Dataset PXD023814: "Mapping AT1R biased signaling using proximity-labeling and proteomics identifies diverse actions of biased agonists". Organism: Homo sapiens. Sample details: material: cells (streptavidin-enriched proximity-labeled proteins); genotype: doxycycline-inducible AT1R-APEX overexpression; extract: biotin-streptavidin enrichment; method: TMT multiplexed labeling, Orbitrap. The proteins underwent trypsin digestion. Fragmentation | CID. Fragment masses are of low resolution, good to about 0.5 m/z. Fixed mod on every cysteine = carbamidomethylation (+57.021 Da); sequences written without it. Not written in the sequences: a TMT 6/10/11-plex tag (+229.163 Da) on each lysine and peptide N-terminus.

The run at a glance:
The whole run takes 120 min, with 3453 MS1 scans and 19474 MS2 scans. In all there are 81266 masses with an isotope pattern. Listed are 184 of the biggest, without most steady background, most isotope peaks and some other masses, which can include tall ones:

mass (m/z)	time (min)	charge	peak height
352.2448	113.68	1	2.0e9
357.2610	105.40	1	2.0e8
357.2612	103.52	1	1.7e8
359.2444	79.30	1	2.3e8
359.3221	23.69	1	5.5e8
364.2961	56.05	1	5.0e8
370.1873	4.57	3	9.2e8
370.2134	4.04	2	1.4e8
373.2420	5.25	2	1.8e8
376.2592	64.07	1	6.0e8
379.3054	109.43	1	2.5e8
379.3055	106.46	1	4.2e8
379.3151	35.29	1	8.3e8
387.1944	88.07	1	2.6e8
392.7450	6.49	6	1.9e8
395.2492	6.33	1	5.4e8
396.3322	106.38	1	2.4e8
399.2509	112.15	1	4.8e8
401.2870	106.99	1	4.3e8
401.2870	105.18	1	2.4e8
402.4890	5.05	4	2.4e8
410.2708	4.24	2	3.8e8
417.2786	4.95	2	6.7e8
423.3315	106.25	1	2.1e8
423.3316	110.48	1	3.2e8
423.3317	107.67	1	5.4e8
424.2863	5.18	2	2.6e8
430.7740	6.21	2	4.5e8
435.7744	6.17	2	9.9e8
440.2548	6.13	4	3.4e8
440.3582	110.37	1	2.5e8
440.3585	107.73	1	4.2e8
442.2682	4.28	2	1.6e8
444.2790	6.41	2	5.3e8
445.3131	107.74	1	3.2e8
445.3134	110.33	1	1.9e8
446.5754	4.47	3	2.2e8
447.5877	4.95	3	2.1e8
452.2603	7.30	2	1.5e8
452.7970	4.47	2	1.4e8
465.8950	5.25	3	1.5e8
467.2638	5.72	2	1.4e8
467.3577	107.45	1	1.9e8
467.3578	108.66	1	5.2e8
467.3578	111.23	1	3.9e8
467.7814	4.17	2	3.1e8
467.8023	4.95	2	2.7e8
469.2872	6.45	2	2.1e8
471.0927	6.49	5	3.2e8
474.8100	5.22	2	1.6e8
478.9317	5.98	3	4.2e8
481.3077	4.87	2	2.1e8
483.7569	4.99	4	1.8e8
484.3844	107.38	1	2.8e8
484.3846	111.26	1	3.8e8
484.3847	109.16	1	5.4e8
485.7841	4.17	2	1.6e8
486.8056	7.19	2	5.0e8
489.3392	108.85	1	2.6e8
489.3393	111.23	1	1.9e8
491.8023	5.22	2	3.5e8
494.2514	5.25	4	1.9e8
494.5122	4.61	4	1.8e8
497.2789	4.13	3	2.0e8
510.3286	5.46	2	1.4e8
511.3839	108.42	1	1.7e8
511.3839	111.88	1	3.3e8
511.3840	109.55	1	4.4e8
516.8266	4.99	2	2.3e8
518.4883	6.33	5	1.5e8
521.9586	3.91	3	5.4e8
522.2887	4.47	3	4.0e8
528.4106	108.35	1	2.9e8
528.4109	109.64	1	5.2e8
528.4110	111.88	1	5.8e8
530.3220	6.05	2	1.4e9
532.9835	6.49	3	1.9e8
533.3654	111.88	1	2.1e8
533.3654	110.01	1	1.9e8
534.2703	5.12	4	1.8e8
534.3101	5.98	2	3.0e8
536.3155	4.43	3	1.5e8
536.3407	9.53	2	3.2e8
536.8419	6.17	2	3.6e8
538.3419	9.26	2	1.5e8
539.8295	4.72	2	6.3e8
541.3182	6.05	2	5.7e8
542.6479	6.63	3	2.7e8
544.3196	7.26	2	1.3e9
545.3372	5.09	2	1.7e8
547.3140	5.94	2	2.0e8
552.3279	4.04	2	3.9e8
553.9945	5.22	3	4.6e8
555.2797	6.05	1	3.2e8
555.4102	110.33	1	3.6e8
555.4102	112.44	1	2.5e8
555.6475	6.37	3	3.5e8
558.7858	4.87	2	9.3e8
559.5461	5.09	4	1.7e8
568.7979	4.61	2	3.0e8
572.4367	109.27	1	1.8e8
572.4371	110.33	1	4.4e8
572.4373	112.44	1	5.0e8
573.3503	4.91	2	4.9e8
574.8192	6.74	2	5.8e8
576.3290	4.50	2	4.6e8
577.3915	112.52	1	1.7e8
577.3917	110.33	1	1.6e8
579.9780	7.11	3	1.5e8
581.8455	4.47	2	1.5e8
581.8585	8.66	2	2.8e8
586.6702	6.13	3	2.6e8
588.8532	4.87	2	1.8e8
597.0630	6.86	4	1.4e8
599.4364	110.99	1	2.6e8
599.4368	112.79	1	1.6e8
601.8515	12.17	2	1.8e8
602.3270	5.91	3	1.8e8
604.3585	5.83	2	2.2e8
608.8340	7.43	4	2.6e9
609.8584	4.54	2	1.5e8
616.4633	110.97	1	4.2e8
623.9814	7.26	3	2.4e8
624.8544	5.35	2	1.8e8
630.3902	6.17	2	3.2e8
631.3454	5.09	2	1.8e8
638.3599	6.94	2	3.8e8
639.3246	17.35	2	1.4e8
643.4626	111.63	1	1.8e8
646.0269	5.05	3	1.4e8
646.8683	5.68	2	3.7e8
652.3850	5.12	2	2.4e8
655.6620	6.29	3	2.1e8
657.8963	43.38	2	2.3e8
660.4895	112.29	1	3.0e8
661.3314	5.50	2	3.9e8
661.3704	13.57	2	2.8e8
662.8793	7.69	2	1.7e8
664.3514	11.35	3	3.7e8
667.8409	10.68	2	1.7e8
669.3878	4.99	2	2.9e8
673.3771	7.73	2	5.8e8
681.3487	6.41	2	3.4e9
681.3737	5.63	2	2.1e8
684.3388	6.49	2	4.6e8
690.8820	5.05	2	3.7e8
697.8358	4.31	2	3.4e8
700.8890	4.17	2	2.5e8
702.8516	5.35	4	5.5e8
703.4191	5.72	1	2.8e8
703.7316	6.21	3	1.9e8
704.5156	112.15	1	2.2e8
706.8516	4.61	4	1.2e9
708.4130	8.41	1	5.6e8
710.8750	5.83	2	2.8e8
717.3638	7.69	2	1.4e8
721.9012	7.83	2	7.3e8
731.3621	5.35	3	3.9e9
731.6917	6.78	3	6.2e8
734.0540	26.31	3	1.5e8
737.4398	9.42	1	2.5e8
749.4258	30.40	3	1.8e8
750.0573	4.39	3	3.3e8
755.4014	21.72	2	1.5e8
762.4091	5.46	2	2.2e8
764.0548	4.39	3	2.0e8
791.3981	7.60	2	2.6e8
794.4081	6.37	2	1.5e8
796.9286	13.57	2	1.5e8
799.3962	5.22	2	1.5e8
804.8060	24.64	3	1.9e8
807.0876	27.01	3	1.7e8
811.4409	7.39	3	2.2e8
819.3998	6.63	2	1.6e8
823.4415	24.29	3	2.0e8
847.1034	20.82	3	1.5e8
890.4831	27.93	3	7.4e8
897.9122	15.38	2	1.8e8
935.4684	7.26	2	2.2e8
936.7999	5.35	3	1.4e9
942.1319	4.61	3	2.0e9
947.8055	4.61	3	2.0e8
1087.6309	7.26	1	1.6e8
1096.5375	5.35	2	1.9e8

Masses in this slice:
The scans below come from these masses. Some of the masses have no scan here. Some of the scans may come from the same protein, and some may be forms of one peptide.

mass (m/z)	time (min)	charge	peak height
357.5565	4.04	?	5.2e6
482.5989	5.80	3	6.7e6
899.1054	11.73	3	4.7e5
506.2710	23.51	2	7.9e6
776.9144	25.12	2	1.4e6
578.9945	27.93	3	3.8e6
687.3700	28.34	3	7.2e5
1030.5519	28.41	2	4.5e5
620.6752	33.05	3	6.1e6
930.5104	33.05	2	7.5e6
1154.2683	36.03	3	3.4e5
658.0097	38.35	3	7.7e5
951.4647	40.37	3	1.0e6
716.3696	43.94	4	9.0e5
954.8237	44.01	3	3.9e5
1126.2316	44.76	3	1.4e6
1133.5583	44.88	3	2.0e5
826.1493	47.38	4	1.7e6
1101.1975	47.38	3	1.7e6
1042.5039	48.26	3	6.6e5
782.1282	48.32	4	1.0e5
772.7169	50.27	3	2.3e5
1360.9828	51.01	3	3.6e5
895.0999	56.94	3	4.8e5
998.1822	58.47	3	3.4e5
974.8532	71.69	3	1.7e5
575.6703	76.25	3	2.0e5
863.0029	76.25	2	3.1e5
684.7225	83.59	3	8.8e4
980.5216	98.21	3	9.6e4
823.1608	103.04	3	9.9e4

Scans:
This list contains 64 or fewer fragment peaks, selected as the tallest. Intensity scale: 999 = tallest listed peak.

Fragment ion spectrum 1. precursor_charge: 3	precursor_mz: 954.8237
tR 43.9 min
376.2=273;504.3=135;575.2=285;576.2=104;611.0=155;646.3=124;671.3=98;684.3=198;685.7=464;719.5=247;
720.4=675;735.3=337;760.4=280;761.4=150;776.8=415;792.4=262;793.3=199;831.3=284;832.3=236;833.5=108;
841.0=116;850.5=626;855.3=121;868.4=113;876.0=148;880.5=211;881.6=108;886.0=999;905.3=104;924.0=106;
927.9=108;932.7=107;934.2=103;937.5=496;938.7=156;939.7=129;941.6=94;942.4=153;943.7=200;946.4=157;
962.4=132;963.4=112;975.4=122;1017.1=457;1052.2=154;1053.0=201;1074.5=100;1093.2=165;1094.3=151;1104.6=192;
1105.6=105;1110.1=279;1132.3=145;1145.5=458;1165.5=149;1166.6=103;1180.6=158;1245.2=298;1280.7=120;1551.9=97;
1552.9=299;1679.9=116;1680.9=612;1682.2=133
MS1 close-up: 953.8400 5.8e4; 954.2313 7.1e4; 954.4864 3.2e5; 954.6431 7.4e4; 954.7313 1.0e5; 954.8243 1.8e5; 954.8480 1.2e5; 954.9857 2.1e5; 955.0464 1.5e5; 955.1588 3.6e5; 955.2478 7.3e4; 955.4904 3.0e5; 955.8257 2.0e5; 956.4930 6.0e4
Identified fragments: 685.7 = b(9) 2+; 735.3 = b(10) 2+; 575.2 = y(3); 831.3 = y(6); 760.4 = y(5); 376.2 = y(1); 792.4 = b(11) 2+; 1104.6 = b(7); 1093.2 = y(8); 1052.2 = b(16) 2+; 761.4 = y(5) M+1; 504.3 = y(2); 962.4 = y(7); 646.3 = y(4); 975.4 = b(6); 841.0 = b(12)-H2O 2+ or y(20) 3+; 1105.6 = b(7) M+1; 576.2 = y(3) M+1
Sequence: ILQEYVEHQVDDAMMANAAQK
Confidence: 99%
Lower-ranked matches: none in contention
Source protein: Asparagine synthetase [glutamine-hydrolyzing] (ASNS, P08243)

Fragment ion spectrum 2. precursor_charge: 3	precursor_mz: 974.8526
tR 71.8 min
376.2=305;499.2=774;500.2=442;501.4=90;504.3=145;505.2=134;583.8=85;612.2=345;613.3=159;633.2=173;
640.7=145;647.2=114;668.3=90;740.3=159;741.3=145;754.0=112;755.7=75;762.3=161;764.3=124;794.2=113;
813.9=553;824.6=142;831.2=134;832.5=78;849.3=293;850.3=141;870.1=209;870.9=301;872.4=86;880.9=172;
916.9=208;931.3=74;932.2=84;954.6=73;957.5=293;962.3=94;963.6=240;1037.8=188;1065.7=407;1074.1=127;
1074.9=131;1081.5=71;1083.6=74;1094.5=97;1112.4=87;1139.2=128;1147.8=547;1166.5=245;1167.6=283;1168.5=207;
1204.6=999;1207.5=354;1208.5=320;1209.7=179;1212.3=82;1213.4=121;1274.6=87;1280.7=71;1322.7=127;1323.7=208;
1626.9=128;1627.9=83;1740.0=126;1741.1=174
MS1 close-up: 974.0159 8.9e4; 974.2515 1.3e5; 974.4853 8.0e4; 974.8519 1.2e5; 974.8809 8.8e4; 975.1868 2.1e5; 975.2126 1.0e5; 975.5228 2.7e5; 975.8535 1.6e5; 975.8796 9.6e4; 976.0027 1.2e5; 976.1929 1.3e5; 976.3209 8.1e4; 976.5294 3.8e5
Identified fragments: 1207.5 = b(8); 1208.5 = b(8) M+1; 376.2 = y(1); 849.3 = y(5); 916.9 = b(14) 2+; 1037.8 = b(16) 2+; 633.2 = y(3); 880.9 = b(13) 2+; 762.3 = y(4); 504.3 = y(2); 824.6 = b(12) 2+; 850.3 = y(5) M+1; 1322.7 = b(9); 1094.5 = b(7); 962.3 = y(6); 832.5 = y(5)-NH3; 931.3 = b(6); 1081.5 = b(17) 2+
Sequence: QILSEMYIDPDLLAELSEEQK
Confidence: 90%
Lower-ranked matches: none in contention
Source protein: SH2 domain-containing protein 4A (SH2D4A, Q9H788)

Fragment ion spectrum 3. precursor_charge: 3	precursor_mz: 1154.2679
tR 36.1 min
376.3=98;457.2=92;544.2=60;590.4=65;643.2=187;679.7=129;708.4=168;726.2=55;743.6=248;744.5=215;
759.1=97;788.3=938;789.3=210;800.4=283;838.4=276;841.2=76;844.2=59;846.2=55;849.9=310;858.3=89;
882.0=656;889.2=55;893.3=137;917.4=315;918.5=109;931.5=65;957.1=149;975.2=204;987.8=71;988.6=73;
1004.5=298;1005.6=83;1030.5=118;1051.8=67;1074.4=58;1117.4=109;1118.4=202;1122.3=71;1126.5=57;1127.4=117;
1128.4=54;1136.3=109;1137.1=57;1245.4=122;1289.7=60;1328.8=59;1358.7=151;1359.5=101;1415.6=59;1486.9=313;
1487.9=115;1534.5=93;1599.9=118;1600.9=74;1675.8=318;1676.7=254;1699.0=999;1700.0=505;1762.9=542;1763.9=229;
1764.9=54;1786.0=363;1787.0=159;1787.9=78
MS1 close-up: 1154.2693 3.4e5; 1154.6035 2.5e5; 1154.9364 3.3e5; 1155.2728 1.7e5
Identified fragments: 1699.0 = b(15); 788.3 = y(5); 882.0 = y(14) 2+; 1762.9 = y(14); 1700.0 = b(15) M+1; 1786.0 = b(16); 1675.8 = y(13); 917.4 = y(6); 1486.9 = b(27) 2+ or b(13); 849.9 = b(15) 2+; 1004.5 = y(7); 800.4 = b(14) 2+; 838.4 = y(13) 2+; 1676.7 = y(13) M+1; 1763.9 = y(14) M+1; 789.3 = y(5) M+1; 643.2 = b(4); 708.4 = b(12) 2+; 1787.0 = b(16) M+1; 1358.7 = b(11); 893.3 = b(16) 2+; 1245.4 = b(10); 1599.9 = b(14); 1030.5 = b(8); 918.5 = y(6) M+1; 1117.4 = b(9) or y(8); 376.3 = y(1); 1534.5 = b(28)-H2O 2+; 457.2 = b(2); 858.3 = b(6); 1005.6 = y(7) M+1; 841.2 = b(15)-H2O 2+; 1600.9 = b(14) M+1; 987.8 = y(16) 2+; 590.4 = y(3); 931.5 = y(15) 2+; 1289.7 = y(10); 544.2 = b(3); 1415.6 = b(12)
Sequence: QVSVTNDGSQLGALVSPECGDLSEPTTLK
Confidence: 99%
Lower-ranked matches: none in contention
Source protein: IQ motif and SEC7 domain-containing protein 1 (IQSEC1, Q6DN90)

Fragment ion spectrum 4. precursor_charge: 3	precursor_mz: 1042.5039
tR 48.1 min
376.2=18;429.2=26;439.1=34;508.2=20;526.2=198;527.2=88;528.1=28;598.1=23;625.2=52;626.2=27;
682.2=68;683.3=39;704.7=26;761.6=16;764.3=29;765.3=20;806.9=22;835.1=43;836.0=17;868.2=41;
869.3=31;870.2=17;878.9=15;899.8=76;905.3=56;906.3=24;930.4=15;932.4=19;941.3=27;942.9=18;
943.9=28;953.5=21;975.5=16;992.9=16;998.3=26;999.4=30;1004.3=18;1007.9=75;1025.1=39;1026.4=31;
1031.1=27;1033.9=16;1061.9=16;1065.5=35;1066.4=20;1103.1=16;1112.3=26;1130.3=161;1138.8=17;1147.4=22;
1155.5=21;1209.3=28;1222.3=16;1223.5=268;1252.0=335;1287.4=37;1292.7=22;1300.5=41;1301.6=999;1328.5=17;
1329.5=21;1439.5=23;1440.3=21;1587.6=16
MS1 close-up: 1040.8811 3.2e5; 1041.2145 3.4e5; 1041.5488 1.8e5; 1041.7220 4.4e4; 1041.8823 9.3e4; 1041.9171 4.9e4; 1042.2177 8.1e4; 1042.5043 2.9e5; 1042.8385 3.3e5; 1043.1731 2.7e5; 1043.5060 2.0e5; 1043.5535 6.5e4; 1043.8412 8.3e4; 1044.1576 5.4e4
Identified fragments: 1301.6 = y(22) 2+; 1223.5 = y(10)-H2O; 526.2 = y(4); 527.2 = y(4) M+1; 682.2 = y(6); 625.2 = y(5); 835.1 = b(13) 2+; 1300.5 = b(21) 2+; 868.2 = y(7); 683.3 = y(6) M+1; 764.3 = b(5); 626.2 = y(5) M+1; 1112.3 = y(9); 429.2 = y(3); 1328.5 = y(11)
Sequence: VHGQLPLYGMTIEESEDEWGVPHCL
Confidence: 99%
Lower-ranked matches: none in contention
Source protein: FERM, ARHGEF and pleckstrin domain-containing protein 1 (FARP1, Q9Y4F1)

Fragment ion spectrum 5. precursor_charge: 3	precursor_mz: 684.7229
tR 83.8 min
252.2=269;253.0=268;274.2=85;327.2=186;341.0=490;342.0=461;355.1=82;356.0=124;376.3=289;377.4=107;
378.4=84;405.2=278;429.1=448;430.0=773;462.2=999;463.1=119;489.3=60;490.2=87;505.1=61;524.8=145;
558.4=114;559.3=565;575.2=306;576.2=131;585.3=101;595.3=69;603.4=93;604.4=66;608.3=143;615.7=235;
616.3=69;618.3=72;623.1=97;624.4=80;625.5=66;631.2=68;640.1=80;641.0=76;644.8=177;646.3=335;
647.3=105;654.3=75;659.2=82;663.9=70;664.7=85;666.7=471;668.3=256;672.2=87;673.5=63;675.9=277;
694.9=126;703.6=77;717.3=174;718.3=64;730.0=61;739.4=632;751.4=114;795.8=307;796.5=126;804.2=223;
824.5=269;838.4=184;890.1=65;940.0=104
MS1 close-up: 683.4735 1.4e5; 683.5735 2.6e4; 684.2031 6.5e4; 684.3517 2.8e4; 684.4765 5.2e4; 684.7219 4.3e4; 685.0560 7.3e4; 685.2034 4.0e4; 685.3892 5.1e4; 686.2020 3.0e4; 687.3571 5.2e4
Identified fragments: 462.2 = y(4); 739.4 = b(12) 2+; 559.3 = y(11) 2+; 429.1 = a(2); 646.3 = y(6); 795.8 = b(13) 2+; 575.2 = y(5); 405.2 = y(3); 824.5 = b(14) 2+; 668.3 = b(10) 2+; 804.2 = y(8); 838.4 = b(5); 717.3 = y(7); 576.2 = y(5) M+1; 694.9 = b(11)-H2O 2+; 463.1 = y(4) M+1; 751.4 = b(4); 647.3 = y(6) M+1; 274.2 = y(2); 890.1 = b(15) 2+; 718.3 = y(7) M+1
Sequence: NIFFSPLSLSAALGMVR
Confidence: 99%
Lower-ranked matches: none in contention
Source protein: Serpin B12 (SERPINB12, Q96P63)

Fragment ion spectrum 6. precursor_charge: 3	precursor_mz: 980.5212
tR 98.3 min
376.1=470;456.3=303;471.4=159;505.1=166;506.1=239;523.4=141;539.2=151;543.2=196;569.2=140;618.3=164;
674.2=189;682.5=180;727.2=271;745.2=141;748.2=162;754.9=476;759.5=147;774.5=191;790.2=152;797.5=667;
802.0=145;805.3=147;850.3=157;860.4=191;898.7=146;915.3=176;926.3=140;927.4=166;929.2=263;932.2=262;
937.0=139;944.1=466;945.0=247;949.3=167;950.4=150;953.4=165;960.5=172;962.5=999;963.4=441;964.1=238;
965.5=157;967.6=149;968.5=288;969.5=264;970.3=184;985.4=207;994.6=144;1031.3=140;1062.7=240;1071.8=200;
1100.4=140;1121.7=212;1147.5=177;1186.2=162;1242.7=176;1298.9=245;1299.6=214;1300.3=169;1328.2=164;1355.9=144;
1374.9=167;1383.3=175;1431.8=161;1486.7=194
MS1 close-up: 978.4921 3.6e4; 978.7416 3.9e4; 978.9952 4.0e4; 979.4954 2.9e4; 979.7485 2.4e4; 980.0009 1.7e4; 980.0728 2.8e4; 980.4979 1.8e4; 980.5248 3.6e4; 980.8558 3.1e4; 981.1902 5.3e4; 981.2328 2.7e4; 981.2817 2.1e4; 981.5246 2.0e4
Identified fragments: 797.5 = b(5); 754.9 = b(12) 2+; 456.3 = b(2); 968.5 = y(8)-NH3; 1298.9 = y(23) 2+; 985.4 = y(8); 1071.8 = y(19) 2+; 682.5 = b(4); 1147.5 = b(19) 2+; 1242.7 = y(22) 2+; 1383.3 = b(23) 2+; 1186.2 = y(21) 2+; 1431.8 = y(12); 850.3 = y(14) 2+; 967.6 = y(8)-H2O; 759.5 = y(6); 805.3 = b(13) 2+; 1100.4 = y(9)
Sequence: ILILDEATAAMDTETDLLIQETIR and a sodium ion in place of a proton (+21.982 Da), position not fixed by the fragments
Confidence: 40%
Lower-ranked matches: something unlisted - 60%
Source protein: ATP-binding cassette sub-family C member 5 (ABCC5, O15440), if the peptide is right

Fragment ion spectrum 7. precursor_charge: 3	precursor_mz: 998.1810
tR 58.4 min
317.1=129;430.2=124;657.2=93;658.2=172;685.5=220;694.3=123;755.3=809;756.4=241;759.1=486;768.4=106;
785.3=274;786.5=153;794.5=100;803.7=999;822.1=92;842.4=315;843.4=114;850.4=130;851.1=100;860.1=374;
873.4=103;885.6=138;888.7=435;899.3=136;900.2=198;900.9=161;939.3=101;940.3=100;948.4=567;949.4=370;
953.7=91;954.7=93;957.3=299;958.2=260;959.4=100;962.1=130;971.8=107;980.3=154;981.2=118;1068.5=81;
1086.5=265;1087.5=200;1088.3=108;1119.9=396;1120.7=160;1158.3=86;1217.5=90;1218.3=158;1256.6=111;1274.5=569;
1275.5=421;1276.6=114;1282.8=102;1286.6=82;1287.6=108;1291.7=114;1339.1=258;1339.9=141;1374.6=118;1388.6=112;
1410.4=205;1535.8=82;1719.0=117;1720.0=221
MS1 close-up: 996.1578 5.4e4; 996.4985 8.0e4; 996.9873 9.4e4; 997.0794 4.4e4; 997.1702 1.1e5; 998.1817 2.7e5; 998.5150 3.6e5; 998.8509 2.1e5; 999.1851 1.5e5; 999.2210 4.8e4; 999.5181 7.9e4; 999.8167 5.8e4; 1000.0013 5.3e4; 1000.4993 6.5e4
Identified fragments: 803.7 = y(15) 2+ or b(12) 2+; 755.3 = y(7); 1274.5 = y(12); 948.4 = b(6); 888.7 = b(14) 2+; 1275.5 = y(12) M+1; 1119.9 = b(18) 2+; 860.1 = b(13) 2+; 949.4 = b(6) M+1; 842.4 = y(8); 785.3 = b(5); 1086.5 = y(10); 1339.1 = b(22) 2+; 756.4 = y(7) M+1; 1087.5 = y(10) M+1; 658.2 = y(6); 1218.3 = y(22) 2+; 317.1 = y(3); 430.2 = y(4) or b(2); 694.3 = y(13) 2+; 1374.6 = b(23) 2+; 843.4 = y(8) M+1; 794.5 = b(12)-H2O 2+ or y(15)-H2O 2+; 657.2 = b(4); 1217.5 = y(11); 1286.6 = b(9); 1068.5 = y(10)-H2O
Sequence: EAQVQYPLQTFAIGMEDSPDLLAAR
Confidence: 99%
Lower-ranked matches: none in contention
Source protein: Asparagine synthetase [glutamine-hydrolyzing] (ASNS, P08243)

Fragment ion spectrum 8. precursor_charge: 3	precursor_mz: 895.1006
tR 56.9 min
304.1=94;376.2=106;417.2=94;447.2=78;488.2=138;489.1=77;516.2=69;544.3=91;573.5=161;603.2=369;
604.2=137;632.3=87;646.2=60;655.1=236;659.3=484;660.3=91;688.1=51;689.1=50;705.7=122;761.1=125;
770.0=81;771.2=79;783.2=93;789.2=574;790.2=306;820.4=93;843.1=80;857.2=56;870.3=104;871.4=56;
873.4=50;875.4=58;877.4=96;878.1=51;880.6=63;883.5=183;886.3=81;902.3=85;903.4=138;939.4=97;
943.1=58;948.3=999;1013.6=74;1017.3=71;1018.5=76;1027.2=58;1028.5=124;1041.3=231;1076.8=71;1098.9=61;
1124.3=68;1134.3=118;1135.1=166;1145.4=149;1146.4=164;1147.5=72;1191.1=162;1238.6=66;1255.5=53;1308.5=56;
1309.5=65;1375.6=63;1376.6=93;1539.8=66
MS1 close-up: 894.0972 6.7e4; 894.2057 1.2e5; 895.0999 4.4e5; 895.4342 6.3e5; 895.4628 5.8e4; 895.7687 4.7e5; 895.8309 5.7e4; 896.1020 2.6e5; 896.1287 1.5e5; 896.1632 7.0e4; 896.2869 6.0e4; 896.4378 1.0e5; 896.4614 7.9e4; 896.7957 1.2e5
Identified fragments: 948.3 = b(14) 2+; 789.2 = y(6); 659.3 = b(4); 603.2 = y(5); 790.2 = y(6) M+1; 1041.3 = b(15) 2+; 1145.4 = y(9); 488.2 = y(4); 903.4 = b(6); 604.2 = y(5) M+1; 705.7 = b(10) 2+; 1134.3 = b(17) 2+; 304.1 = y(2); 417.2 = y(3); 660.3 = b(4) M+1; 544.3 = b(3); 902.3 = y(7); 770.0 = b(11) 2+ or y(12) 2+; 886.3 = b(6)-NH3; 1017.3 = b(7); 516.2 = a(3); 1375.6 = y(11); 1098.9 = b(16) 2+; 875.4 = a(6); 1308.5 = b(9); 1255.5 = b(19) 2+
Sequence: SNLDPFNQYTEDQIWDALER
Confidence: 99%
Lower-ranked matches: none in contention
Source protein: ATP-binding cassette sub-family C member 5 (ABCC5, O15440)

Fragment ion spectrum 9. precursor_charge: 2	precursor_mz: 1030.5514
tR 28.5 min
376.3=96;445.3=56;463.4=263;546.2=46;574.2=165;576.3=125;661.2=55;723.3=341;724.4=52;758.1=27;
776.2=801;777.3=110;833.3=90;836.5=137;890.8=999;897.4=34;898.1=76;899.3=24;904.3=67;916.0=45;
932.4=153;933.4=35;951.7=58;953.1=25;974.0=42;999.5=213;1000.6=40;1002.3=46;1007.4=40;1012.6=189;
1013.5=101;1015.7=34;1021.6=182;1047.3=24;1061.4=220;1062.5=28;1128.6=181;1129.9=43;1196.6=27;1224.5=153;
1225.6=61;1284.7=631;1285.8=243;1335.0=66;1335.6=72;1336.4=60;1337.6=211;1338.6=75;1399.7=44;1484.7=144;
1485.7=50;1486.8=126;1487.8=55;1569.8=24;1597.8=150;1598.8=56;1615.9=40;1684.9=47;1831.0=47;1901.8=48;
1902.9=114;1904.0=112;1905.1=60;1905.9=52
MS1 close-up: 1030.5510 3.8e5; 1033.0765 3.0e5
Identified fragments: 776.2 = b(5); 1284.7 = y(9); 723.3 = y(4); 463.4 = y(2); 1285.8 = y(9) M+1; 1061.4 = b(8); 999.5 = y(6); 1337.6 = b(10); 1021.6 = precursor-H2O 2+; 1128.6 = y(7); 574.2 = b(3); 1224.5 = b(9); 932.4 = b(7); 1597.8 = b(12) or y(12)-H2O; 1484.7 = b(11); 836.5 = y(5); 1486.8 = y(11); 576.3 = y(3); 777.3 = b(5) M+1; 376.3 = y(1); 833.3 = b(6); 1338.6 = b(10) M+1; 904.3 = a(7); 1225.6 = b(9) M+1; 661.2 = b(4); 1487.8 = y(11) M+1; 724.4 = y(4) M+1; 1485.7 = b(11) M+1; 1684.9 = b(13); 546.2 = a(3); 1399.7 = y(10); 1000.6 = y(6) M+1; 1615.9 = y(12); 933.4 = b(7) M+1; 1062.5 = b(8) M+1; 1196.6 = a(9); 1569.8 = a(12)
Sequence: SQESDGVEYIFISK
Confidence: 99%
Lower-ranked matches: none in contention
Source protein: MAGUK p55 subfamily member 7 (MPP7, Q5T2T1)

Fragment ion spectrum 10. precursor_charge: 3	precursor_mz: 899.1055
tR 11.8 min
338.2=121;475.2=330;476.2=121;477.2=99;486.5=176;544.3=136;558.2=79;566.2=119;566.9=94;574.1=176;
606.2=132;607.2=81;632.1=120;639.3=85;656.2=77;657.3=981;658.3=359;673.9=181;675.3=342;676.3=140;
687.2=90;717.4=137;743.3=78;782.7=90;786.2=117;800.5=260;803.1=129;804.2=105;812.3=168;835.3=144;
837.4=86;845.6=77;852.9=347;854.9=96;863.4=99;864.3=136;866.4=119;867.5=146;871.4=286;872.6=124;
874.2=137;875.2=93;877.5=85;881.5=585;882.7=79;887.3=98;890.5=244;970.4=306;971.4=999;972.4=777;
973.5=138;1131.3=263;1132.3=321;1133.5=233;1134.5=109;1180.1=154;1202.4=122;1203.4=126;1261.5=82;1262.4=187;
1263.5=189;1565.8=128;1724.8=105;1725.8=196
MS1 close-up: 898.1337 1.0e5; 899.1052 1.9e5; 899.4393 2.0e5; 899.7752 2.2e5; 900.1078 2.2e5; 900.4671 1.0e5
Identified fragments: 971.4 = y(8); 657.3 = b(4); 972.4 = y(8) M+1; 658.3 = b(4) M+1; 675.3 = y(5); 475.2 = y(3); 970.4 = b(7); 1131.3 = y(9); 1262.4 = b(9); 673.9 = y(12) 2+; 574.1 = y(4); 676.3 = y(5) M+1; 874.2 = y(7); 717.4 = y(13) 2+; 544.3 = b(3); 1202.4 = y(10); 476.2 = y(3) M+1; 338.2 = y(2) or y(5) 2+; 566.2 = y(9) 2+; 786.2 = y(6)-NH3; 1724.8 = b(14); 863.4 = y(15) 2+ or b(14) 2+; 875.2 = y(7) M+1; 782.7 = b(13) 2+; 639.3 = b(4)-H2O; 1261.5 = b(21) 2+
Sequence: LNSLPSEYESGSACPAQTVHYR
Confidence: 99%
Lower-ranked matches: none in contention
Source protein: Pleckstrin homology domain-containing family A member 5 (PLEKHA5, Q9HAU0)

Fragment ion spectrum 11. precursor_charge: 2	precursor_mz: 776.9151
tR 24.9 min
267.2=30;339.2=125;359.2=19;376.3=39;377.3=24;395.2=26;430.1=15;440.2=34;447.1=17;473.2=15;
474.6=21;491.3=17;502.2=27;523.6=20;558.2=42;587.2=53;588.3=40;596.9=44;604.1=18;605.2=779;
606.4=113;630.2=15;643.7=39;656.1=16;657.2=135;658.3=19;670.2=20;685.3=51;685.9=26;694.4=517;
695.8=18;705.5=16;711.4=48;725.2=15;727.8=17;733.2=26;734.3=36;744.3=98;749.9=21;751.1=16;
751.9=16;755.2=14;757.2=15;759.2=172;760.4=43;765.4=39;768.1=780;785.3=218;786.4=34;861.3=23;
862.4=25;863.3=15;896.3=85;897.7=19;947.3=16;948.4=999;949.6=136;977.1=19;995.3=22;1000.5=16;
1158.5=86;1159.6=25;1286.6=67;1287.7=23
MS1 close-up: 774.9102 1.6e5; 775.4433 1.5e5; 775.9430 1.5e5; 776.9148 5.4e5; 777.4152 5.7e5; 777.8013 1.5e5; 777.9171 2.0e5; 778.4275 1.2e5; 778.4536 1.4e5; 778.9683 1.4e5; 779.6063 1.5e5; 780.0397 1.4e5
Compared with scan 7, the neutral mass is about 1439.71 Da lighter. Shared peaks include that scan's b(4), b(5), b(6) and b(9).
Identified fragments: 948.4 = b(6); 768.1 = precursor-H2O 2+; 605.2 = y(5); 785.3 = b(5); 657.2 = b(4); 606.4 = y(5) M+1; 1158.5 = b(8); 896.3 = y(7); 1286.6 = b(9); 587.2 = y(5)-H2O; 558.2 = b(3); 786.4 = b(5) M+1; 267.2 = y(2); 395.2 = y(3); 1159.6 = b(8) M+1; 1287.7 = b(9) M+1; 995.3 = y(8); 658.3 = b(4) M+1
Sequence: EAQVQYPLQTF
Confidence: 99%
Lower-ranked matches: none in contention
Source protein: Asparagine synthetase [glutamine-hydrolyzing] (ASNS, P08243)

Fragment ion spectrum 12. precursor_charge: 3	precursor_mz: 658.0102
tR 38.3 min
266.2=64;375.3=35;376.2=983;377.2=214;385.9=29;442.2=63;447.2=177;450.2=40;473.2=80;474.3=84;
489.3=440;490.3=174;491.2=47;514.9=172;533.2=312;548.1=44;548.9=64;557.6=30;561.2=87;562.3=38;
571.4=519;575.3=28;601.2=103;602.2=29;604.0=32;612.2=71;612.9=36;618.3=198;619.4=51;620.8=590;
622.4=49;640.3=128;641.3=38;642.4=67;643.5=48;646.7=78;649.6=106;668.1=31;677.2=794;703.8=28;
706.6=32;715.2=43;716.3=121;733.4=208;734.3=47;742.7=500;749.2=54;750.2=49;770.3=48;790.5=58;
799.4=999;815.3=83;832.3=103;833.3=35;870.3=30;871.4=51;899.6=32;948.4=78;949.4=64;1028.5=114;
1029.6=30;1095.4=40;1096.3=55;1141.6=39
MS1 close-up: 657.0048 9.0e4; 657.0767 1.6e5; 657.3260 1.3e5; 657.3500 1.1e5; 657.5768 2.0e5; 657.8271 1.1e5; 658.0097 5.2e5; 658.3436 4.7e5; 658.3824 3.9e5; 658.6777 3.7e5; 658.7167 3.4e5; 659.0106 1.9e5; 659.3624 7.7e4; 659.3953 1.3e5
Identified fragments: 799.4 = b(11) 2+; 376.2 = y(1); 677.2 = b(9) 2+; 742.7 = b(10) 2+; 489.3 = y(2); 377.2 = y(1) M+1; 733.4 = b(10)-H2O 2+; 490.3 = y(2) M+1; 561.2 = y(7)-H2O 2+; 474.3 = b(2); 815.3 = b(5)-H2O; 948.4 = b(6); 612.2 = b(8) 2+; 1095.4 = b(7); 375.3 = y(4) 2+; 575.3 = b(3)
Sequence: PFTEEDFQEMIK
Confidence: 99%
Lower-ranked matches: none in contention
Source protein: MAGUK p55 subfamily member 7 (MPP7, Q5T2T1)

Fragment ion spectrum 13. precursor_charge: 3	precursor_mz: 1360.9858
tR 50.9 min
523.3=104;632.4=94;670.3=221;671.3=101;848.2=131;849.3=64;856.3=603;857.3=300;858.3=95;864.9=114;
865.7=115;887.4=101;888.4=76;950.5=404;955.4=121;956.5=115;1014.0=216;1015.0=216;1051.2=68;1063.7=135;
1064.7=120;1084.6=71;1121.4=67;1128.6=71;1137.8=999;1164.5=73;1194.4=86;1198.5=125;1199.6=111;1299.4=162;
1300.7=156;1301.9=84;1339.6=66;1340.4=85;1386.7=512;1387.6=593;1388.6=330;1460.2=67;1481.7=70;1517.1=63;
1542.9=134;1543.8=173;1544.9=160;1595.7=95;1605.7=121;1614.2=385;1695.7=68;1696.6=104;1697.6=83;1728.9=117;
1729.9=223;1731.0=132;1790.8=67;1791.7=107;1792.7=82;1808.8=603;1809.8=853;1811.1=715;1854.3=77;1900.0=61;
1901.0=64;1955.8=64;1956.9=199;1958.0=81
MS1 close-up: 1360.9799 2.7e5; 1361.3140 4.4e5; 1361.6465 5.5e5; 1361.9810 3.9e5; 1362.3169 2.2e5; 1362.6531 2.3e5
Identified fragments: 856.3 = y(5); 1808.8 = b(15); 1386.7 = y(10); 950.5 = y(16) 2+; 857.3 = y(5) M+1; 670.3 = y(3); 1014.0 = y(17) 2+; 1299.4 = y(9); 1063.7 = y(18) 2+; 1542.9 = y(12); 848.2 = b(6); 1198.5 = y(8); 955.4 = y(6); 1728.9 = y(14); 864.9 = y(14) 2+; 1199.6 = y(8) M+1; 1791.7 = b(15)-NH3; 523.3 = y(2); 671.3 = y(3) M+1; 632.4 = b(4); 1792.7 = b(15)-NH3 M+1; 1164.5 = b(9); 1695.7 = b(14); 1790.8 = b(15)-H2O; 1955.8 = b(16); 849.3 = b(6) M+1
Sequence: TDADSESDNSDNNTIFVQGLGEGVSTDQVGEFFK
Confidence: 99%
Lower-ranked matches: none in contention
Source protein: TATA-binding protein-associated factor 2N (TAF15, Q92804)

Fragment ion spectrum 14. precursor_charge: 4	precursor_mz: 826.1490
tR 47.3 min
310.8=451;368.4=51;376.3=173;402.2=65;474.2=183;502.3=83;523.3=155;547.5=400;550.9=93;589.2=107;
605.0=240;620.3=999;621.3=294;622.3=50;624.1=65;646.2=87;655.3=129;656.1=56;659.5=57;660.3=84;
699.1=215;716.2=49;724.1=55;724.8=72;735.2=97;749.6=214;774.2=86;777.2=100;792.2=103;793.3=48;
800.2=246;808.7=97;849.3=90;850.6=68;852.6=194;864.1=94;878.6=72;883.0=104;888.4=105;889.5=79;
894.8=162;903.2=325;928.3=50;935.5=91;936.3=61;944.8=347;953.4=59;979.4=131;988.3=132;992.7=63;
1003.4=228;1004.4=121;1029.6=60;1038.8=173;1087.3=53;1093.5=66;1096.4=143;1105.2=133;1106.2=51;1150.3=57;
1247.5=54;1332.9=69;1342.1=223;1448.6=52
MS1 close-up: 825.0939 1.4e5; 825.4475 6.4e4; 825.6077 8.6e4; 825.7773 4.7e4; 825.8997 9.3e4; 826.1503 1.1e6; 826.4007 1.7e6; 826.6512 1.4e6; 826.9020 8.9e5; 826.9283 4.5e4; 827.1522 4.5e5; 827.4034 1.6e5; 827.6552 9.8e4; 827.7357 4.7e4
Identified fragments: 620.3 = y(3); 310.8 = y(3) 2+; 547.5 = y(8) 2+; 944.8 = b(15)-H2O 2+; 903.2 = b(14) 2+; 621.3 = y(3) M+1; 800.2 = y(13) 2+; 605.0 = y(9) 2+; 1003.4 = b(7); 699.1 = y(11) 2+; 749.6 = y(12) 2+; 852.6 = b(13) 2+; 376.3 = y(1); 523.3 = y(2); 1105.2 = b(18) 2+; 979.4 = y(7)-NH3; 655.3 = y(10) 2+; 1004.4 = b(7) M+1; 888.4 = b(6); 792.2 = y(5); 735.2 = y(4); 864.1 = y(14) 2+; 550.9 = b(8) 2+; 849.3 = y(6); 646.2 = b(4); 774.2 = b(5); 502.3 = b(7) 2+; 1093.5 = y(8); 402.2 = b(2); 992.7 = y(16) 2+; 953.4 = b(15) 2+; 1150.3 = y(19) 2+; 1247.5 = b(9); 368.4 = y(4) 2+; 928.3 = y(15) 2+; 793.3 = y(5) M+1
Sequence: GDPFQNDPFAEQQTTSTDPFGGDPFK
Confidence: 99%
Lower-ranked matches: none in contention
Source protein: Epidermal growth factor receptor substrate 15-like 1 (EPS15L1, Q9UBC2)

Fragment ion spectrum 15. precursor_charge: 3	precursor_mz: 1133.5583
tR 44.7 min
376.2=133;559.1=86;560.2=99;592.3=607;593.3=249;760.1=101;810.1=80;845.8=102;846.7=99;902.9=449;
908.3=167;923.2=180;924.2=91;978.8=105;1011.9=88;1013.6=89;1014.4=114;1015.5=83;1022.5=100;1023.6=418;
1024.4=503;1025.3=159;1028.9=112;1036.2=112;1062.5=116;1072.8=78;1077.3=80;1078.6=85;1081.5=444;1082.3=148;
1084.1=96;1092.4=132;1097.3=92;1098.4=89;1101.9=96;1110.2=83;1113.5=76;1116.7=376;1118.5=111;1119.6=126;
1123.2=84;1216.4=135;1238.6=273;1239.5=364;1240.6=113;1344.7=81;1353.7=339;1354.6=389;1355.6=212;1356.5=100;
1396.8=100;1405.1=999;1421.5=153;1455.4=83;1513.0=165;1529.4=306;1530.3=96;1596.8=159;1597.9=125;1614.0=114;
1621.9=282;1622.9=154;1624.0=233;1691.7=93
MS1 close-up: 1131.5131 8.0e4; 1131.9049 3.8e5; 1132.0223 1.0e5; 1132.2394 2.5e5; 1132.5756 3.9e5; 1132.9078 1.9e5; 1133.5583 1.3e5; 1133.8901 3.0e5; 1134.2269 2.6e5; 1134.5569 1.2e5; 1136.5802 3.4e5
Identified fragments: 592.3 = y(3); 1024.4 = b(17) 2+; 902.9 = y(15) 2+; 1081.5 = y(18) 2+ or b(18) 2+; 1023.6 = y(17) 2+; 1354.6 = y(23)-H2O 2+; 1353.7 = b(10); 1238.6 = y(9) or b(9); 593.3 = y(3) M+1; 376.2 = y(1); 845.8 = y(14) 2+ or b(13)-H2O 2+
Sequence: ISENSYSLDDLEIGPGQLSSSTFDSEK plus a sodium ion in place of a proton (+21.982 Da), site not determined
Confidence: 40%
Lower-ranked matches: something unlisted - 60%
Source protein: LIM domain and actin-binding protein 1 (LIMA1, Q9UHB6), if the peptide is right

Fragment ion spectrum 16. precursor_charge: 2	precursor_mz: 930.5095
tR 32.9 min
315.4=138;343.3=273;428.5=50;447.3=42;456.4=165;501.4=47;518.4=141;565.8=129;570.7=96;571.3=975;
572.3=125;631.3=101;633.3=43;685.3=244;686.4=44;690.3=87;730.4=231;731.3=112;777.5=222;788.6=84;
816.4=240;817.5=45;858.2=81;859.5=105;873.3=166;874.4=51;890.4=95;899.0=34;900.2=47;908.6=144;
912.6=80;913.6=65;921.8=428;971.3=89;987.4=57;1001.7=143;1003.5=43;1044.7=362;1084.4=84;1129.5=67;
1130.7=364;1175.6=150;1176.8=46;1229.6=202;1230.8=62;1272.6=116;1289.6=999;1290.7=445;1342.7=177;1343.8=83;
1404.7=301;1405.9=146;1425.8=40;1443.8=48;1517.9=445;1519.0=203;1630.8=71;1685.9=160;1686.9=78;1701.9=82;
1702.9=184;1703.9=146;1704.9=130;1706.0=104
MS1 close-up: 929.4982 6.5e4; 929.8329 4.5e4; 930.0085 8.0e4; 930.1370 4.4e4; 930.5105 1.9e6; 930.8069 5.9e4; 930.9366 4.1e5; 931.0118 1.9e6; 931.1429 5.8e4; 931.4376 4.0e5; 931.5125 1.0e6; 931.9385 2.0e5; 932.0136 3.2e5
Identified fragments: 1289.6 = y(11); 571.3 = b(3); 1290.7 = y(11) M+1; 1517.9 = y(13); 921.8 = precursor-H2O 2+; 1130.7 = b(8); 1044.7 = y(9); 1404.7 = y(12); 343.3 = b(1); 685.3 = b(4); 816.4 = b(5); 730.4 = y(6); 1519.0 = y(13) M+1; 1229.6 = b(9); 1342.7 = b(10); 456.4 = b(2); 1685.9 = b(13); 1175.6 = y(10); 1001.7 = b(7); 518.4 = y(4); 315.4 = a(1); 572.3 = b(3) M+1; 1272.6 = y(11)-NH3; 731.3 = y(6) M+1; 859.5 = y(7); 631.3 = y(5); 788.6 = a(5); 1343.8 = b(10) M+1; 1686.9 = b(13) M+1; 1230.8 = b(9) M+1; 987.4 = y(8); 428.5 = a(2); 1443.8 = b(11); 501.4 = y(4)-NH3; 1176.8 = y(10) M+1; 817.5 = b(5) M+1; 686.4 = b(4) M+1; 1425.8 = b(11)-H2O
Sequence: IIDNMGQEVITLER
Confidence: 99%
Lower-ranked matches: none in contention
Source protein: Phospholipid scramblase 1 (PLSCR1, O15162)

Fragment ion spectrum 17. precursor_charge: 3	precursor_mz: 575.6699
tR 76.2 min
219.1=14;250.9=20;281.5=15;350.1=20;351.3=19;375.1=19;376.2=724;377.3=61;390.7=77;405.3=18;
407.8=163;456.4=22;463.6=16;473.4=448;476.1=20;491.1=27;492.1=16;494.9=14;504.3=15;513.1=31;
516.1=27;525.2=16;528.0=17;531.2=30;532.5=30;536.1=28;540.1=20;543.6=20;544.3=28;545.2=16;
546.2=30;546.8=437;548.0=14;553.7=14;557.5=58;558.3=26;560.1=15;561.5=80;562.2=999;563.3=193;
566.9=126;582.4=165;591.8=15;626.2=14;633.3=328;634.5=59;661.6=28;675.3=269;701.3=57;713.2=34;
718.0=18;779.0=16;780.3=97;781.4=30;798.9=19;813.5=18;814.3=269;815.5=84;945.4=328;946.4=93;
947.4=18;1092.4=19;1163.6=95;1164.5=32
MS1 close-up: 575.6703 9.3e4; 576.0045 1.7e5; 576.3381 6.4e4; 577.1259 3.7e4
Identified fragments: 562.2 = y(2); 376.2 = y(1); 473.4 = b(6) 2+; 546.8 = b(7) 2+; 945.4 = b(6); 633.3 = y(3); 675.3 = b(9) 2+; 814.3 = b(5); 563.3 = y(2) M+1; 582.4 = b(8) 2+; 407.8 = b(5) 2+; 780.3 = y(4); 1163.6 = b(8); 946.4 = b(6) M+1; 815.5 = b(5) M+1; 390.7 = y(4) 2+; 377.3 = y(1) M+1; 634.5 = y(3) M+1; 701.3 = b(4); 1164.5 = b(8) M+1; 781.4 = y(4) M+1; 544.3 = y(2)-H2O; 491.1 = b(2); 456.4 = y(5) 2+
Sequence: NFPLLMFAWK
Confidence: 99%
Lower-ranked matches: none in contention
Source protein: Retinal dehydrogenase 2 (ALDH1A2, O94788)

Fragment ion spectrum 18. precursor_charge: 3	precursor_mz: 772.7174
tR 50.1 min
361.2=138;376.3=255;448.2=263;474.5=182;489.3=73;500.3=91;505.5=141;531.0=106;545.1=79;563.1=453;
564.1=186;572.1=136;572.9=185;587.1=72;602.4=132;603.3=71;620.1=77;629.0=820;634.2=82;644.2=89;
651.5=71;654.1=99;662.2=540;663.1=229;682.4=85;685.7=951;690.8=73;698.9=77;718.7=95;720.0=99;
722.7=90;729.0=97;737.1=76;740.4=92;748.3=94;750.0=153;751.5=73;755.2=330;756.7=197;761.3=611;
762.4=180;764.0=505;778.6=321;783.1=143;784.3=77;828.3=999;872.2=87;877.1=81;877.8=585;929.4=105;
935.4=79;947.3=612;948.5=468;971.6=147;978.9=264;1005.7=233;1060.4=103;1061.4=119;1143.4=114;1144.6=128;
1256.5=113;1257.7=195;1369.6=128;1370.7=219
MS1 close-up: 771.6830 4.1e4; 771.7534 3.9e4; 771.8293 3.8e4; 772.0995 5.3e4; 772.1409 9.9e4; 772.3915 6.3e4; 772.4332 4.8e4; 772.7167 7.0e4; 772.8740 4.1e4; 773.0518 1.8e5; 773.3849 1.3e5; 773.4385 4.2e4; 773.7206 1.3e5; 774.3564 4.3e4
Identified fragments: 828.3 = b(12) 2+; 685.7 = b(10) 2+; 629.0 = b(9) 2+; 947.3 = y(8); 761.3 = y(7); 877.8 = b(13) 2+; 662.2 = y(6); 948.5 = y(8) M+1; 563.1 = y(5); 778.6 = b(11) 2+; 448.2 = y(4); 663.1 = y(6) M+1; 564.1 = y(5) M+1; 762.4 = y(7) M+1; 361.2 = y(3); 1369.6 = b(10); 1143.4 = b(8); 1256.5 = b(9); 531.0 = y(9) 2+; 929.4 = y(8)-H2O; 1060.4 = y(9); 644.2 = y(6)-H2O; 545.1 = y(5)-H2O; 935.4 = b(14) 2+; 489.3 = b(2)-H2O; 587.1 = y(10) 2+
Sequence: NYFESTDGLIWVVDSADR
Confidence: 99%
Lower-ranked matches: none in contention
Source protein: ADP-ribosylation factor-like protein 2 (ARL2, P36404)

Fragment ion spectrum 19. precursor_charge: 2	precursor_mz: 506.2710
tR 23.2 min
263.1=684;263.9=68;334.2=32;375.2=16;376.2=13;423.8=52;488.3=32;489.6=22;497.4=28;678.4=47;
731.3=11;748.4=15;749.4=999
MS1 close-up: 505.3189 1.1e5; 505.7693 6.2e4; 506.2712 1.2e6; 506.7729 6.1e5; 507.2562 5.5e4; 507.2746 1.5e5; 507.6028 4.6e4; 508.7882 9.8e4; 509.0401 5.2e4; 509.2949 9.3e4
Identified fragments: 749.4 = b(5); 263.1 = y(2); 497.4 = precursor-H2O 2+
Sequence: EGIGYPF
Confidence: 60%
Lower-ranked matches: something unlisted - 40%
Source protein: Endogenous retrovirus group K member 9 Pol protein (ERVK-9, P63128) (or a close relative), if the peptide is right

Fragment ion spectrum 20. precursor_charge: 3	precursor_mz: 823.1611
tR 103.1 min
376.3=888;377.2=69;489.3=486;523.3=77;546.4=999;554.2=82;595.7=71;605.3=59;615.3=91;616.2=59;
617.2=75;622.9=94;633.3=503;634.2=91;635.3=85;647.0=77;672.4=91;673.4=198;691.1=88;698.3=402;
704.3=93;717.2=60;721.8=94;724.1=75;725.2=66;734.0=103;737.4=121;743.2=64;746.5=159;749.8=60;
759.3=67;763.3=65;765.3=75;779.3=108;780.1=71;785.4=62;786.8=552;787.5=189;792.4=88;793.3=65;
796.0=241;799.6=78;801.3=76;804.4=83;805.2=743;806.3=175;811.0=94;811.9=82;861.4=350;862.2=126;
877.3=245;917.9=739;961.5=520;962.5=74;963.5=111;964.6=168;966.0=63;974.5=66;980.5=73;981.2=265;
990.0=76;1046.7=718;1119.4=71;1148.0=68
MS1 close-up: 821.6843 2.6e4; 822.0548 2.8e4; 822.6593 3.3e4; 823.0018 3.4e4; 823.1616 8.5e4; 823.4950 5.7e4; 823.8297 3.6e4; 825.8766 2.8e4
Identified fragments: 546.4 = y(3); 376.3 = y(1); 917.9 = b(14) 2+; 1046.7 = b(17) 2+; 961.5 = b(15) 2+; 633.3 = y(4); 489.3 = y(2); 861.4 = b(13) 2+; 981.2 = b(16)-H2O 2+; 796.0 = b(12) 2+; 746.5 = y(5) or b(11) 2+; 737.4 = b(5) or b(11)-H2O 2+; 615.3 = y(4)-H2O; 634.2 = y(4) M+1; 990.0 = b(16) 2+; 377.2 = y(1) M+1
Sequence: ALLLPDYYLVTVMLSGIK
Confidence: 90%
Lower-ranked matches: none in contention
Source protein: Staphylococcal nuclease domain-containing protein 1 (SND1, Q7KZF4)

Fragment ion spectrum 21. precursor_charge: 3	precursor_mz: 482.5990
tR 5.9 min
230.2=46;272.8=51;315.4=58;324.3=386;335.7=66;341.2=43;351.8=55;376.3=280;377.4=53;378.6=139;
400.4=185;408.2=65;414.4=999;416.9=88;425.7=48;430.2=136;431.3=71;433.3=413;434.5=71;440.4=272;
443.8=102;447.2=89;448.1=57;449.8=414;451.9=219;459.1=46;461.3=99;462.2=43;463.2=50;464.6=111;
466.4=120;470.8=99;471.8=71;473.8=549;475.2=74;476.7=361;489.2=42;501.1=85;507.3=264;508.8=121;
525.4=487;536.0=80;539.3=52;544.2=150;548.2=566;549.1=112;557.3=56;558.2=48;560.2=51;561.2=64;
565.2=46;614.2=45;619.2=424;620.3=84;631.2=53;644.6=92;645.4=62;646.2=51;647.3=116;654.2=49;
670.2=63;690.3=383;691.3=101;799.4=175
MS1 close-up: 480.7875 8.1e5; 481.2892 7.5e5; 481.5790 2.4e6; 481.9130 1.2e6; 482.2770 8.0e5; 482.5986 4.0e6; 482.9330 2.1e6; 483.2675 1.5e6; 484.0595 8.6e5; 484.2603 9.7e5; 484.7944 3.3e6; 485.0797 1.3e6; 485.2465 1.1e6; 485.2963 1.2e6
Identified fragments: 414.4 = b(5) 2+; 548.2 = y(3); 619.2 = y(4); 449.8 = b(6) 2+; 433.3 = y(2); 690.3 = b(4); 476.7 = precursor-H2O 3+; 376.3 = y(1); 507.3 = b(7) 2+; 378.6 = y(5) 2+; 430.2 = b(2); 508.8 = y(7) 2+; 549.1 = y(3) M+1; 691.3 = b(4) M+1; 620.3 = y(4) M+1; 536.0 = b(8) 2+; 561.2 = b(3); 377.4 = y(1) M+1
Sequence: LSMEHADGK
Confidence: 99%
Lower-ranked matches: none in contention
Source protein: Insulin receptor substrate 2 (IRS2, Q9Y4H2)

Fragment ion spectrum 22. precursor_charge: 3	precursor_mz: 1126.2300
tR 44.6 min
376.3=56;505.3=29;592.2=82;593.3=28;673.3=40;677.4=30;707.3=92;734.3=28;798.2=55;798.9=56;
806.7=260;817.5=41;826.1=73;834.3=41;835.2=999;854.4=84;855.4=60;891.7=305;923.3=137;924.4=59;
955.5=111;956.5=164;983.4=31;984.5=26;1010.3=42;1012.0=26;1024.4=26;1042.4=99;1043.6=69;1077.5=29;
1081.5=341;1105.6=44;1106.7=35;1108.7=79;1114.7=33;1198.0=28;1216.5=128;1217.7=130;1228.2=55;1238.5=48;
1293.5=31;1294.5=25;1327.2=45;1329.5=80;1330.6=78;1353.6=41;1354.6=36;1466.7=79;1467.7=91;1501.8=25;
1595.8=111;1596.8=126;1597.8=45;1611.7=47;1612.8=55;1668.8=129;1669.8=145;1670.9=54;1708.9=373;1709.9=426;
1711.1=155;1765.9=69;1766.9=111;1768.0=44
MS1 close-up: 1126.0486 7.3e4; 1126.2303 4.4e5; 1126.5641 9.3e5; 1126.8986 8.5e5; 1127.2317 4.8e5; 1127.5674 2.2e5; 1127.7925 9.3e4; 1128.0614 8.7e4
Identified fragments: 835.2 = y(14) 2+; 1709.9 = b(13) M+1; 1708.9 = b(13); 1081.5 = b(18) 2+; 891.7 = y(15) 2+; 806.7 = y(13) 2+; 1669.8 = y(14) M+1; 923.3 = b(6); 1668.8 = y(14); 1216.5 = y(9); 1596.8 = b(12) M+1; 955.5 = y(6); 1595.8 = b(12); 1042.4 = y(7); 707.3 = y(4); 854.4 = y(5); 592.2 = y(3); 1329.5 = y(10); 1466.7 = b(11); 1330.6 = y(10) M+1; 1765.9 = b(14); 1043.6 = y(7) M+1; 924.4 = b(6) M+1; 376.3 = y(1); 1612.8 = y(13) M+1; 1238.5 = b(9); 1611.7 = y(13); 1105.6 = b(8)-H2O; 1010.3 = b(7); 1353.6 = b(10); 673.3 = b(4); 1354.6 = b(10) M+1; 1106.7 = b(8)-H2O M+1; 505.3 = y(2); 593.3 = y(3) M+1
Sequence: ISENSYSLDDLEIGPGQLSSSTFDSEK
Confidence: 99%
Lower-ranked matches: none in contention
Source protein: LIM domain and actin-binding protein 1 (LIMA1, Q9UHB6)

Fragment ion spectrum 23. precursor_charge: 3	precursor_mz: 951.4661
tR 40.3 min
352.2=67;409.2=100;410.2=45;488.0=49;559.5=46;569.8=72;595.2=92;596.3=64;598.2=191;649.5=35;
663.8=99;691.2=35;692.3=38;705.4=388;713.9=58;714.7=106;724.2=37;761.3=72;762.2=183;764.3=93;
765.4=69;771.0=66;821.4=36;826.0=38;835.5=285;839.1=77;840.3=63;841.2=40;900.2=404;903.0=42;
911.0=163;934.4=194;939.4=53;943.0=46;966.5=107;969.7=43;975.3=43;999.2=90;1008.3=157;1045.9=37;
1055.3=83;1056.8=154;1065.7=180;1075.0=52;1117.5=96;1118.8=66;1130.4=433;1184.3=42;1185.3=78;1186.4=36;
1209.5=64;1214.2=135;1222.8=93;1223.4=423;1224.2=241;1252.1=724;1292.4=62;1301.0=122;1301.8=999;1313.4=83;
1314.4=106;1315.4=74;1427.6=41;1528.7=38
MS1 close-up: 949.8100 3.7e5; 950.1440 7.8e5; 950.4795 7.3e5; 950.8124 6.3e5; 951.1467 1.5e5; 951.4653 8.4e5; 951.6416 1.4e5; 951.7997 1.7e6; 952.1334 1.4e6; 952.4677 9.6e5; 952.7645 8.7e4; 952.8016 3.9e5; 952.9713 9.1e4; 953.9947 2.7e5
Compared with scan 4, the neutral mass is about 273.11 Da lighter. Moved by the same mass: that scan's y(5) to 352.2 (y(3) here), y(6) to 409.2 (y(4) here), y(7) to 595.2 (y(5) here), y(11) to 1055.3 (y(9) here).
Identified fragments: 934.4 = b(15)-H2O 2+ or b(15)-NH3 2+; 598.2 = b(9) 2+; 1301.0 = b(21) 2+; 409.2 = y(4); 663.8 = b(10) 2+; 764.3 = y(13) 2+ or b(5); 1222.8 = b(19) 2+; 595.2 = y(5); 1055.3 = y(9); 1313.4 = y(11); 352.2 = y(3); 488.0 = b(7) 2+; 943.0 = b(15) 2+; 1184.3 = y(10); 826.0 = b(13)-H2O 2+; 724.2 = y(6)
Sequence: VHGQLPLYGMTIEESEDEWGVPH
Confidence: 99%
Lower-ranked matches: none in contention
Source protein: FERM, ARHGEF and pleckstrin domain-containing protein 1 (FARP1, Q9Y4F1)

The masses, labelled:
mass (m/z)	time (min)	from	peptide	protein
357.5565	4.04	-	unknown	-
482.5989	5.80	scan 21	LSMEHADGK	IRS2
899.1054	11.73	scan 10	LNSLPSEYESGSACPAQTVHYR	PLEKHA5
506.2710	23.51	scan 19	EGIGYPF (uncertain)	ERVK-9 (or a close relative), if the peptide is right
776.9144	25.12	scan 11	EAQVQYPLQTF	ASNS
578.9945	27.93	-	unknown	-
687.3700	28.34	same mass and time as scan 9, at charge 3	SQESDGVEYIFISK	MPP7
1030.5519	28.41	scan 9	SQESDGVEYIFISK	MPP7
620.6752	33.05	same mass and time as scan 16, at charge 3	IIDNMGQEVITLER	PLSCR1
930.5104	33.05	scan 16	IIDNMGQEVITLER	PLSCR1
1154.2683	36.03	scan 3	QVSVTNDGSQLGALVSPECGDLSEPTTLK	IQSEC1
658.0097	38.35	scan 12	PFTEEDFQEMIK	MPP7
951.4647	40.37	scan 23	VHGQLPLYGMTIEESEDEWGVPH	FARP1
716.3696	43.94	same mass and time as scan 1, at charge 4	ILQEYVEHQVDDAMMANAAQK	ASNS
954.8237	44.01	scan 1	ILQEYVEHQVDDAMMANAAQK	ASNS
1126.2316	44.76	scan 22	ISENSYSLDDLEIGPGQLSSSTFDSEK	LIMA1
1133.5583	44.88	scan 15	ISENSYSLDDLEIGPGQLSSSTFDSEK and a sodium ion in place of a proton (+21.982 Da), position not fixed by the fragments (only a guess)	LIMA1, if the peptide is right
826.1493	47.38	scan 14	GDPFQNDPFAEQQTTSTDPFGGDPFK	EPS15L1
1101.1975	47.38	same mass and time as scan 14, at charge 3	GDPFQNDPFAEQQTTSTDPFGGDPFK	EPS15L1
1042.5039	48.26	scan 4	VHGQLPLYGMTIEESEDEWGVPHCL	FARP1
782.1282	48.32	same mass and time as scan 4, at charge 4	VHGQLPLYGMTIEESEDEWGVPHCL	FARP1
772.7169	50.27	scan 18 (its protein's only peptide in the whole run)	NYFESTDGLIWVVDSADR	ARL2 (rests on one peptide)
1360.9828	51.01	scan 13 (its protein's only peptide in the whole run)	TDADSESDNSDNNTIFVQGLGEGVSTDQVGEFFK	TAF15 (rests on one peptide)
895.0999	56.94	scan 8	SNLDPFNQYTEDQIWDALER	ABCC5
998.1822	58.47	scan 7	EAQVQYPLQTFAIGMEDSPDLLAAR	ASNS
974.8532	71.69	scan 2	QILSEMYIDPDLLAELSEEQK	SH2D4A
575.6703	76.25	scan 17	NFPLLMFAWK	ALDH1A2
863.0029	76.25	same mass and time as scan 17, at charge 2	NFPLLMFAWK	ALDH1A2
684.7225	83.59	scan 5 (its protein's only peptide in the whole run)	NIFFSPLSLSAALGMVR	SERPINB12 (rests on one peptide)
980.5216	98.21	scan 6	ILILDEATAAMDTETDLLIQETIR plus a sodium ion in place of a proton (+21.982 Da), site not determined (only a guess)	ABCC5, if the peptide is right
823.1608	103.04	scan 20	ALLLPDYYLVTVMLSGIK	SND1

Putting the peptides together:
- Scans 1, 7 and 11: 3 peptides of Asparagine synthetase [glutamine-hydrolyzing] (ASNS, P08243). These scans cover residues 276-300 and 484-504 of its 561 residues.
- Scans 4 and 23: 2 peptides of FERM, ARHGEF and pleckstrin domain-containing protein 1 (FARP1, Q9Y4F1). These scans cover residues 801-825 of its 1045 residues.
- Scans 9 and 12: 2 peptides of MAGUK p55 subfamily member 7 (MPP7, Q5T2T1). These scans cover residues 409-422 and 515-526 of its 576 residues.